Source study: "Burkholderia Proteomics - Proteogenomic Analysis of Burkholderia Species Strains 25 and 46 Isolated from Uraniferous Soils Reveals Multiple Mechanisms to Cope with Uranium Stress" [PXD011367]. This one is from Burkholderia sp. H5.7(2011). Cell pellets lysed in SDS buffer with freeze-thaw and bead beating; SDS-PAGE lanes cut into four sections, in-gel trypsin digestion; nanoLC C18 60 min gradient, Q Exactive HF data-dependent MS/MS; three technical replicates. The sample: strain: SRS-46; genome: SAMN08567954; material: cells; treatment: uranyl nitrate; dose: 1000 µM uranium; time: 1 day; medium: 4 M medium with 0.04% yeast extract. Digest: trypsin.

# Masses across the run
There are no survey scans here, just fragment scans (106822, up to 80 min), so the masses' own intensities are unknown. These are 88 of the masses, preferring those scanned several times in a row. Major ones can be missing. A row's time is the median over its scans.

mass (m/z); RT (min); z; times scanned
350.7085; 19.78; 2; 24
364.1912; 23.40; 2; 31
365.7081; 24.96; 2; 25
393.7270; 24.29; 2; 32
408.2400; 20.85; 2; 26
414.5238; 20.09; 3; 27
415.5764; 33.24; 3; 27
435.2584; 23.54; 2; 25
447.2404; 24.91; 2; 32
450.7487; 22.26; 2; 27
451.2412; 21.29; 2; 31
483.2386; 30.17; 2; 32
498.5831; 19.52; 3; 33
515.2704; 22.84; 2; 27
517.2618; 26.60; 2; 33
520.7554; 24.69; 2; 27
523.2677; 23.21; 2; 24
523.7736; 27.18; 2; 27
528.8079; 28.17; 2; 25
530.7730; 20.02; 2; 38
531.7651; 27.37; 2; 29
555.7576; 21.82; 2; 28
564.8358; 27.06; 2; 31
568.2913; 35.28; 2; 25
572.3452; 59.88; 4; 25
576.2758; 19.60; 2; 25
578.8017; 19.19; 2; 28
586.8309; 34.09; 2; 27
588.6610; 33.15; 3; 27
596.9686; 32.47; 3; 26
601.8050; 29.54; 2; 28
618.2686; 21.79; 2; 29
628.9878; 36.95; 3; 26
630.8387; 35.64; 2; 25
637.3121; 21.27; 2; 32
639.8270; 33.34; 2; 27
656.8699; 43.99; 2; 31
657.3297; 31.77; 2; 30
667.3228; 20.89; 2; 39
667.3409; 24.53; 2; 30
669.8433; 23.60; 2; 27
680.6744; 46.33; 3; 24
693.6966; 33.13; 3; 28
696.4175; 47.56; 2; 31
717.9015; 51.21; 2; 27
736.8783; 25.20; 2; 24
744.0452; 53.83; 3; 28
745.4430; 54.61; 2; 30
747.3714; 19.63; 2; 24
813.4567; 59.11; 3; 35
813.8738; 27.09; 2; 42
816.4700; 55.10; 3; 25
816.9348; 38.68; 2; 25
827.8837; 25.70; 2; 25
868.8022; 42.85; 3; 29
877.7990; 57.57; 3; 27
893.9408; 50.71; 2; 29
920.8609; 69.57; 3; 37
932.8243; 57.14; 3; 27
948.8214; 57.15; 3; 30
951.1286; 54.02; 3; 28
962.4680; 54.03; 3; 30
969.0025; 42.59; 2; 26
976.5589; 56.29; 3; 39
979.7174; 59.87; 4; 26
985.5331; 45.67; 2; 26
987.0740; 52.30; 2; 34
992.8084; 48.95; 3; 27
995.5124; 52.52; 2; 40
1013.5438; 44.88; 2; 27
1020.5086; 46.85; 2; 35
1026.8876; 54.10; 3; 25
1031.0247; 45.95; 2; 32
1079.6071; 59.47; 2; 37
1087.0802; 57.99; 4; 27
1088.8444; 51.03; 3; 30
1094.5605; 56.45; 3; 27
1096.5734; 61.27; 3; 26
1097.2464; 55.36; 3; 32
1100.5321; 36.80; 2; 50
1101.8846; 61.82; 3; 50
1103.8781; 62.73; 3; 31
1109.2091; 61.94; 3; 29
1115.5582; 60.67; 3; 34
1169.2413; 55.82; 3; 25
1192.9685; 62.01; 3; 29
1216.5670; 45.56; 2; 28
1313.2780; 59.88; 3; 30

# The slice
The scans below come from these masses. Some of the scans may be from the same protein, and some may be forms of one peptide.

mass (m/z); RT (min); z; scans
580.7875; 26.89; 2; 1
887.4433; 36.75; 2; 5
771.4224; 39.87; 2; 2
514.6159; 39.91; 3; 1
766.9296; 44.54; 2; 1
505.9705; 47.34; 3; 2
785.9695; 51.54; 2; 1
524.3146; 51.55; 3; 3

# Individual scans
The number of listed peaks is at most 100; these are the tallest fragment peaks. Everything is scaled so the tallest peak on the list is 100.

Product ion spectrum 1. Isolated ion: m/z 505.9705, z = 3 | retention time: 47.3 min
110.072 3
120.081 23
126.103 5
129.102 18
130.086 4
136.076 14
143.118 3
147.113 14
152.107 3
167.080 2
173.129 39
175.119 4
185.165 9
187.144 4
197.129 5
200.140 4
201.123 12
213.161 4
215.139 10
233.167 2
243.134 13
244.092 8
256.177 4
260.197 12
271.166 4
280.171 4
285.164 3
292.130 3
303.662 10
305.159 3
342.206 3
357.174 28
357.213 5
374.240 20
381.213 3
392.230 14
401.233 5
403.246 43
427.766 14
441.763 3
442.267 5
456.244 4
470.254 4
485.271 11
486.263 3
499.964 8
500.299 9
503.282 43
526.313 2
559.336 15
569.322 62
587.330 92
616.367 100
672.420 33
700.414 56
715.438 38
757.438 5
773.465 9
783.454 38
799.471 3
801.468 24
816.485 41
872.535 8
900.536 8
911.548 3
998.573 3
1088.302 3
Candidate sequences:
#1 RVFPSLTVLENLK (very high, 99%)
Source protein: ABC transporter ATP-binding protein (livF, A0A2S8IKJ1, Burkholderia cepacia)
Annotated peaks: 120.081 [b2-NH3^2], 129.102 [y1-H2O], 130.086 [y1-NH3], 147.113 [y1], 173.129 [int(SL-CO)], 185.165 [int(VL-CO)], 187.144 [int(LT-CO)], 197.129 [int(LT-H2O)], 201.123 [int(SL)], 213.161 [int(VL)], 215.139 [int(LT)], 243.134 [int(LE)], 244.092 [int(EN)], 256.177 [b2], 260.197 [y2], 285.164 [b5-H2O^2], 357.213 [y3-NH3], 374.240 [y3], 392.230 [b7-H2O^2], 401.233 [b7^2], 403.246 [b3], 441.763 [b8-H2O^2], 456.244 [int(VLEN)], 485.271 [y4-H2O], 499.964 [p-H2O^3], 500.299 [b4], 503.282 [y4], 559.336 [a5], 569.322 [b5-H2O], 587.330 [b5], 616.367 [y5], 672.420 [a6], 700.414 [b6], 715.438 [y6], 773.465 [a7], 783.454 [b7-H2O], 801.468 [b7], 816.485 [y7], 872.535 [a8], 900.536 [b8], 911.548 [y8-H2O]

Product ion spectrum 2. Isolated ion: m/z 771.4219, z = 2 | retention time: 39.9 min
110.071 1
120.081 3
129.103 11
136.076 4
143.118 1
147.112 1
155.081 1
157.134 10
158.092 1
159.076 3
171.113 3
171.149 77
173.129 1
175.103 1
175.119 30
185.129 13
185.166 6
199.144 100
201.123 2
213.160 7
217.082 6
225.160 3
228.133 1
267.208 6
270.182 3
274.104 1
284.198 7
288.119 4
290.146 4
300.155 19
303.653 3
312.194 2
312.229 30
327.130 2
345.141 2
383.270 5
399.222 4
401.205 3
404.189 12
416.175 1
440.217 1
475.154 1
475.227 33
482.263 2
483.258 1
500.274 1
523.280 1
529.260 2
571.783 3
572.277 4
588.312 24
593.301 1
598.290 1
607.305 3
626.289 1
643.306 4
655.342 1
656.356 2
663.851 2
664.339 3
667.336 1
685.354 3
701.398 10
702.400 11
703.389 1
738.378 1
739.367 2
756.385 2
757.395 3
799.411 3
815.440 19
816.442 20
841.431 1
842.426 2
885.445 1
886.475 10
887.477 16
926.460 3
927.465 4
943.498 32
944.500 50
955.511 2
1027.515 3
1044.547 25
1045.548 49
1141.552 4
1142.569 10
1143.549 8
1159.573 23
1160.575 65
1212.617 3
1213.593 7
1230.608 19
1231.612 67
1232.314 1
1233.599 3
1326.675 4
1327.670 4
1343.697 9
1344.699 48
Candidate sequences:
#1 VVLADTGANLLANDR (very high, 99%)
Source protein: ABC transporter ATP-binding protein (livF, A0A2S8IKJ1, Burkholderia cepacia)
Annotated peaks: 157.134 [int(LA-CO)], 158.092 [y1-NH3], 159.076 [int(TG)], 171.149 [a2], 175.119 [y1], 185.129 [int(LA)], 185.166 [int(VL-CO)], 199.144 [b2], 213.160 [int(VL)], 217.082 [int(DT)], 228.133 [int(NL)], 274.104 [int(DTG)], 284.198 [int(VLA)], 288.119 [int(ADT)], 290.146 [y2], 300.155 [int(LAD)], 312.229 [b3], 345.141 [int(ADTG)], 383.270 [b4], 399.222 [y7-H2O^2], 401.205 [int(LADT)], 404.189 [y3], 475.227 [y4], 588.312 [y5], 701.398 [y6], 815.440 [y7], 816.442 [y7+i], 886.475 [y8], 943.498 [y9], 1027.515 [y10-NH3], 1044.547 [y10], 1141.552 [y11-H2O], 1159.573 [y11], 1213.593 [y12-NH3], 1230.608 [y12], 1326.675 [y13-NH3], 1327.670 [y13-NH3+i], 1343.697 [y13]

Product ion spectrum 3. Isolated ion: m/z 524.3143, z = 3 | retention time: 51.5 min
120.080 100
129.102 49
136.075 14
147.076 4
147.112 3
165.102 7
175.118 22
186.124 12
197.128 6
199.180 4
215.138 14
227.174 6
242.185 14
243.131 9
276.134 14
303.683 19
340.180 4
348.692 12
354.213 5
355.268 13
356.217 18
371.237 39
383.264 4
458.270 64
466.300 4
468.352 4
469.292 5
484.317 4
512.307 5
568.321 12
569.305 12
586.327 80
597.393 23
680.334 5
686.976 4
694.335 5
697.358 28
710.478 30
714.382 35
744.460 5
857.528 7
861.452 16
Candidate sequences:
#1 LKILEIFQQSPVR (very high, 99%)
Source protein: Ferric uptake regulation protein (fur, A0A107IUC2, Burkholderia ubonensis)
Annotated peaks: 120.080 [immonium F], 175.118 [y1], 186.124 [y3^2], 197.128 [int(PV)], 199.180 [int(IL-CO)], 215.138 [int(LE-CO)], 227.174 [int(IL)], 242.185 [b2], 243.131 [int(LE)], 276.134 [int(FQ)], 348.692 [y6-H2O^2], 354.213 [y3-NH3], 355.268 [b3], 356.217 [int(ILE)], 371.237 [y3], 458.270 [y4], 468.352 [b4], 568.321 [y5-H2O], 569.305 [y5-NH3], 586.327 [y5], 597.393 [b5], 697.358 [y6-NH3], 710.478 [b6], 714.382 [y6], 861.452 [y7]

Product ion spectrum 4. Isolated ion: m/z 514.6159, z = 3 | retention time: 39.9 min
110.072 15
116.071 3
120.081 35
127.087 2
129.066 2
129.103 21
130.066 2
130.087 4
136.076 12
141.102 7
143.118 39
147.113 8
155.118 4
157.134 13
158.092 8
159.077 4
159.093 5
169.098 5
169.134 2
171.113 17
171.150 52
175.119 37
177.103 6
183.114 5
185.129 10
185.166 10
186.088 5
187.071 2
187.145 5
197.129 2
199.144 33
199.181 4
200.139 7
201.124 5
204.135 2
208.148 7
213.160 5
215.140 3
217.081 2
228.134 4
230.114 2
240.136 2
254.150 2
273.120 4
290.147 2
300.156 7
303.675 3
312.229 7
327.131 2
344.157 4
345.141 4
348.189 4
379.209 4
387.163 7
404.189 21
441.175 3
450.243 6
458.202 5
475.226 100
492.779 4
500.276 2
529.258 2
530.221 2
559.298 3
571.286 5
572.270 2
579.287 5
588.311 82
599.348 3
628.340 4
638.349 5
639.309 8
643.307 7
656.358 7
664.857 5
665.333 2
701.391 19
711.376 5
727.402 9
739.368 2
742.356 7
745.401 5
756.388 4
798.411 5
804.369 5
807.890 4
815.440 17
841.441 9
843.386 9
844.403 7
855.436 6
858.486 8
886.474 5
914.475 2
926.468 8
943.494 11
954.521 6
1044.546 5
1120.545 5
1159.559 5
The same neutral mass as scan 2, at another charge and at about the same time. Shared peaks include that scan's y4, y5, y6, y7, y8, y9, y10 and y11.
Candidate sequences:
#1 VVLADTGANLLANDR (very high, 99%)
Source protein: ABC transporter ATP-binding protein (livF, A0A2S8IKJ1, Burkholderia cepacia)
Annotated peaks: 129.066 [int(GA)], 157.134 [int(LA-CO)], 158.092 [y1-NH3], 159.077 [int(TG)], 171.150 [a2], 175.119 [y1], 185.129 [int(LA)], 185.166 [int(VL-CO)], 186.088 [int(AN)], 187.071 [int(AD)], 199.144 [b2], 200.139 [int(NL-CO)], 213.160 [int(VL)], 217.081 [int(DT)], 228.134 [int(NL)], 230.114 [int(TGA)], 273.120 [y2-NH3], 290.147 [y2], 300.156 [int(LAD)], 312.229 [b3], 344.157 [int(TGAN)], 345.141 [int(ADTG)], 387.163 [y3-NH3], 404.189 [y3], 458.202 [y4-NH3], 475.226 [y4], 571.286 [y5-NH3], 588.311 [y5], 599.348 [b6], 638.349 [b7-H2O], 656.358 [b7], 701.391 [y6], 727.402 [b8], 798.411 [y7-NH3], 815.440 [y7], 841.441 [b9], 886.474 [y8], 926.468 [y9-NH3], 943.494 [y9], 954.521 [b10], 1044.546 [y10], 1159.559 [y11]

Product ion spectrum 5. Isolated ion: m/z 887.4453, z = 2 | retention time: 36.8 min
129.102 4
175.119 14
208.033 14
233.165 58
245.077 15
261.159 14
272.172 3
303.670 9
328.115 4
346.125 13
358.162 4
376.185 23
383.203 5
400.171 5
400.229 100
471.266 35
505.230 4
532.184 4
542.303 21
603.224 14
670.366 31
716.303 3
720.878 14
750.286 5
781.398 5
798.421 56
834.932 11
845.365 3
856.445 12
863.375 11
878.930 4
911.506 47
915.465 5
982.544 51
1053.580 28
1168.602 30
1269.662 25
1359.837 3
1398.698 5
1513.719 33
Candidate sequences:
#1 FIDETDAAIQQAAPGAR (very high, 99%)
Source protein: Hydroxyacid dehydrogenase (DPR02_27640, A0AAQ0FCD2, Burkholderia cepacia)
Annotated peaks: 175.119 [y1], 233.165 [a2], 245.077 [int(DE)], 261.159 [b2], 328.115 [int(DET-H2O)], 346.125 [int(DET)], 358.162 [int(IDE)], 376.185 [b3], 383.203 [y4-NH3], 400.229 [y4], 471.266 [y5], 505.230 [b4], 542.303 [y6], 670.366 [y7], 781.398 [y8-NH3], 798.421 [y8], 845.365 [b8-H2O], 863.375 [b8], 878.930 [p-NH3^2], 911.506 [y9], 982.544 [y10], 1053.580 [y11], 1168.602 [y12], 1269.662 [y13], 1398.698 [y14], 1513.719 [y15]

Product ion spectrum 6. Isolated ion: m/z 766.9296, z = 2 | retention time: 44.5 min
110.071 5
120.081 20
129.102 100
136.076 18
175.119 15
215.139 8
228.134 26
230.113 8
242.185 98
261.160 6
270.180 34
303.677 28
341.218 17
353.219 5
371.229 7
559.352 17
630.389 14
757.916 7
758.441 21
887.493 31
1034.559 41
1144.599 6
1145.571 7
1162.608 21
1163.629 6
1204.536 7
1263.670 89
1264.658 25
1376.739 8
Candidate sequences:
#1 [+57.0215]-VLTQFEQAGLLTR (moderate, 75%)
Source protein: Ferric uptake regulation protein (fur, A0A107IUC2, Burkholderia ubonensis), if the peptide is right
Annotated peaks: 120.081 [immonium F], 129.102 [a1], 175.119 [y1], 215.139 [int(LT)], 230.113 [int(TQ)], 242.185 [a2], 270.180 [b2], 353.219 [b3-H2O], 371.229 [b3], 559.352 [y5], 630.389 [y6], 757.916 [p-H2O^2], 758.441 [y7], 887.493 [y8], 1034.559 [y9], 1144.599 [b10], 1162.608 [y10], 1263.670 [y11], 1376.739 [y12]

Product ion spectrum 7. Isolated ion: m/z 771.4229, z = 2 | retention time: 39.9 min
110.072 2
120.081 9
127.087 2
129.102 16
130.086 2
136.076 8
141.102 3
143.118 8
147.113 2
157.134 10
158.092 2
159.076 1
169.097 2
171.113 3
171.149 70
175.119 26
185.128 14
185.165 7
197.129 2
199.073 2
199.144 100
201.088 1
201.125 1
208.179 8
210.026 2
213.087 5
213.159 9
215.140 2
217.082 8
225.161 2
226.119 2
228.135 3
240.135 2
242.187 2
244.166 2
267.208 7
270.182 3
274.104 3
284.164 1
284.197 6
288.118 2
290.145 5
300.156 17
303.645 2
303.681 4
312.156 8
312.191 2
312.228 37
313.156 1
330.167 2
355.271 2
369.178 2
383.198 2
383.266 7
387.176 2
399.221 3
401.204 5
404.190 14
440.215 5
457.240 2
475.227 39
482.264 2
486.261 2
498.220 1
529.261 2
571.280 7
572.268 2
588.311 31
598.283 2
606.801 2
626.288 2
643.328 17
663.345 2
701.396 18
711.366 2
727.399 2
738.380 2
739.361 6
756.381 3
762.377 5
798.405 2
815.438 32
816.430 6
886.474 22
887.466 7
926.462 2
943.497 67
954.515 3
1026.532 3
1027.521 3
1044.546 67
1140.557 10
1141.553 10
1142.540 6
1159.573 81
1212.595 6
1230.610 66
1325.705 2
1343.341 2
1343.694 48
The same precursor as scan 2 and at about the same time. The peaks in common include that scan's y6, y7, y8, y9, y10, y11, y12 and y13.
Candidate sequences:
#1 VVLADTGANLLANDR (very high, 99%)
Source protein: ABC transporter ATP-binding protein (livF, A0A2S8IKJ1, Burkholderia cepacia)
Annotated peaks: 157.134 [int(LA-CO)], 158.092 [y1-NH3], 159.076 [int(TG)], 171.149 [a2], 175.119 [y1], 185.128 [int(LA)], 185.165 [int(VL-CO)], 199.073 [int(DT-H2O)], 199.144 [b2], 213.159 [int(VL)], 217.082 [int(DT)], 228.135 [int(NL)], 274.104 [int(DTG)], 284.197 [int(VLA)], 288.118 [int(ADT)], 290.145 [y2], 300.156 [int(LAD)], 312.228 [b3], 355.271 [a4], 383.266 [b4], 399.221 [y7-H2O^2], 401.204 [int(LADT)], 404.190 [y3], 475.227 [y4], 571.280 [y5-NH3], 588.311 [y5], 606.801 [y12-H2O^2], 663.345 [y13-H2O^2], 701.396 [y6], 727.399 [b8], 798.405 [y7-NH3], 815.438 [y7], 886.474 [y8], 926.462 [y9-NH3], 943.497 [y9], 1026.532 [y10-H2O], 1027.521 [y10-NH3], 1044.546 [y10], 1141.553 [y11-H2O], 1142.540 [y11-NH3], 1159.573 [y11], 1212.595 [y12-H2O], 1230.610 [y12], 1343.694 [y13]

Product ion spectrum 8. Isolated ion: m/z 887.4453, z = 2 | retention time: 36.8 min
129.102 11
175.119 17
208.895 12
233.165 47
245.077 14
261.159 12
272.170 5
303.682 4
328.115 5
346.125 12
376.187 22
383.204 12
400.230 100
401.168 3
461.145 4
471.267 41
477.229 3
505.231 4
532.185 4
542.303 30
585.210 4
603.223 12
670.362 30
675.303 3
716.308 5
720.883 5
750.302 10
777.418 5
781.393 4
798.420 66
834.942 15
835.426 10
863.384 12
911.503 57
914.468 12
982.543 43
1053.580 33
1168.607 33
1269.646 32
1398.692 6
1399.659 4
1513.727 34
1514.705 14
The same precursor as scan 5 and at about the same time. Shared peaks include scan 5's y8, y9, y10, y11, y12, y13, y14 and y15.
Candidate sequences:
#1 FIDETDAAIQQAAPGAR (very high, 99%)
Source protein: Hydroxyacid dehydrogenase (DPR02_27640, A0AAQ0FCD2, Burkholderia cepacia)
Annotated peaks: 175.119 [y1], 233.165 [a2], 245.077 [int(DE)], 261.159 [b2], 328.115 [int(DET-H2O)], 346.125 [int(DET)], 376.187 [b3], 383.204 [y4-NH3], 400.230 [y4], 471.267 [y5], 505.231 [b4], 542.303 [y6], 670.362 [y7], 781.393 [y8-NH3], 798.420 [y8], 863.384 [b8], 911.503 [y9], 982.543 [y10], 1053.580 [y11], 1168.607 [y12], 1269.646 [y13], 1398.692 [y14], 1513.727 [y15]

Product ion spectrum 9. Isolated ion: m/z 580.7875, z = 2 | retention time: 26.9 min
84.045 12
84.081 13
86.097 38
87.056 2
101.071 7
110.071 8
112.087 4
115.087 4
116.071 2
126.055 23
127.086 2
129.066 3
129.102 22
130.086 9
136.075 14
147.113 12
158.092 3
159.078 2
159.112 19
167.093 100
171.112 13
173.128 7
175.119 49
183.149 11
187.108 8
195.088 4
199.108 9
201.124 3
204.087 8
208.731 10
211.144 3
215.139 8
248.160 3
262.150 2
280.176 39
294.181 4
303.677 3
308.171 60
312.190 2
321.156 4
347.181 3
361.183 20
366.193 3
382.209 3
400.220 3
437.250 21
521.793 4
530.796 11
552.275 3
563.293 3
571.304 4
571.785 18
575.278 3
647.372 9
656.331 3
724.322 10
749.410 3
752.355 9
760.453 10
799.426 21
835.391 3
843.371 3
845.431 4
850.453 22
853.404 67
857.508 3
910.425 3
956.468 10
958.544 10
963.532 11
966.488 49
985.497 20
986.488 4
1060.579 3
Candidate sequences:
#1 H[+57.0215]LTAEDVYR (high, 85%)
Source protein: Ferric uptake regulation protein (fur, A0A107IUC2, Burkholderia ubonensis)
Annotated peaks: 84.045 [immonium E-H2O], 86.097 [immonium L/I], 110.071 [immonium H], 112.087 [immonium R-NH3], 136.075 [immonium Y], 158.092 [y1-NH3], 167.093 [a1], 175.119 [y1], 215.139 [int(LT)], 280.176 [a2], 308.171 [b2], 321.156 [y2-NH3], 437.250 [y3], 552.275 [y4], 571.785 [p-H2O^2], 724.322 [b6], 752.355 [y6], 835.391 [y7-H2O], 853.404 [y7], 966.488 [y8]

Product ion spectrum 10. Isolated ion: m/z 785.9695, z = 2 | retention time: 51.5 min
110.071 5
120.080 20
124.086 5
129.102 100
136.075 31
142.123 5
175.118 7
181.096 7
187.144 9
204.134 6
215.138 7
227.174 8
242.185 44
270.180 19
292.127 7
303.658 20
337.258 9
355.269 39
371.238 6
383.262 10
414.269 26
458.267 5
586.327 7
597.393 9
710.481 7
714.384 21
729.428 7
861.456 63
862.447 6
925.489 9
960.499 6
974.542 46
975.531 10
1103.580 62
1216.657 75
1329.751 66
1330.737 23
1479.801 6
The same neutral mass as scan 3, at another charge and at about the same time. Shared peaks include scan 3's b5, b6, y1, y3, y4, y5, y6 and y7.
Candidate sequences:
#1 LKILEIFQQSPVR (very high, 99%)
Source protein: Ferric uptake regulation protein (fur, A0A107IUC2, Burkholderia ubonensis)
Annotated peaks: 120.080 [immonium F], 175.118 [y1], 227.174 [int(IL)], 242.185 [b2], 337.258 [b3-H2O], 355.269 [b3], 371.238 [y3], 458.267 [y4], 586.327 [y5], 597.393 [b5], 710.481 [b6], 714.384 [y6], 729.428 [y12^2], 861.456 [y7], 974.542 [y8], 1103.580 [y9], 1216.657 [y10], 1329.751 [y11]

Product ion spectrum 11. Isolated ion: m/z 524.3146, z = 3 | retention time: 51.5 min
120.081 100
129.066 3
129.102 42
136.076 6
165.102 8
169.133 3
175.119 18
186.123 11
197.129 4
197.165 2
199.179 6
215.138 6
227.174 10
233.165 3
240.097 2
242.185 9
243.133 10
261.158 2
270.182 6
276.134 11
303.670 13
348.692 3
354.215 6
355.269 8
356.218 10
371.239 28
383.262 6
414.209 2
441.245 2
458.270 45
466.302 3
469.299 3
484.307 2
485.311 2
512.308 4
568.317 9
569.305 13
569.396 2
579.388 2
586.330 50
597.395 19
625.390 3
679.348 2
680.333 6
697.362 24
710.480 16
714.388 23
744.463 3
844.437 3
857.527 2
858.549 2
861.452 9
Same precursor as scan 3 and at about the same time. Shared peaks include that scan's b6, y1, y3, y3^2, y4, y5, y6 and y7.
Candidate sequences:
#1 LKILEIFQQSPVR (very high, 98%)
Source protein: Ferric uptake regulation protein (fur, A0A107IUC2, Burkholderia ubonensis)
Annotated peaks: 120.081 [immonium F], 169.133 [b3-H2O^2], 175.119 [y1], 186.123 [y3^2], 197.129 [int(PV)], 199.179 [int(IL-CO)], 215.138 [int(LE-CO)], 227.174 [int(IL)], 233.165 [int(IF-CO)], 242.185 [b2], 243.133 [int(LE)], 261.158 [int(IF)], 276.134 [int(FQ)], 348.692 [y6-H2O^2], 354.215 [y3-NH3], 355.269 [b3], 356.218 [int(ILE)], 371.239 [y3], 441.245 [y4-NH3], 458.270 [y4], 469.299 [int(ILEI)], 568.317 [y5-H2O], 569.305 [y5-NH3], 579.388 [b5-H2O], 586.330 [y5], 597.395 [b5], 697.362 [y6-NH3], 710.480 [b6], 714.388 [y6], 861.452 [y7]

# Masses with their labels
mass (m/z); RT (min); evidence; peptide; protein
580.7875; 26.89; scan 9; H[+57.0215]LTAEDVYR; fur
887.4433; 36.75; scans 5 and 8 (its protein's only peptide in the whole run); FIDETDAAIQQAAPGAR; Hydroxyacid dehydrogenase (A0AAQ0FCD2) (rests on one peptide)
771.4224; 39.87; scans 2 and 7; VVLADTGANLLANDR; livF
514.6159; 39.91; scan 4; VVLADTGANLLANDR; livF
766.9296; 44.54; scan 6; [+57.0215]-VLTQFEQAGLLTR (uncertain); fur, if the peptide is right
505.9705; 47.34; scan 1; RVFPSLTVLENLK; livF
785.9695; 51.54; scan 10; LKILEIFQQSPVR; fur
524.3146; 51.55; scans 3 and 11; LKILEIFQQSPVR; fur

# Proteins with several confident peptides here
- Scans 1, 2, 4 and 7: 2 peptides of ABC transporter ATP-binding protein (livF, A0A2S8IKJ1, Burkholderia cepacia). These scans cover residues 86-98 and 211-225 of its 233 residues.
- Scans 3, 9, 10 and 11: 2 peptides of Ferric uptake regulation protein (fur, A0A107IUC2, Burkholderia ubonensis). These scans cover residues 19-40 of its 142 residues. Scan 6 may belong here too.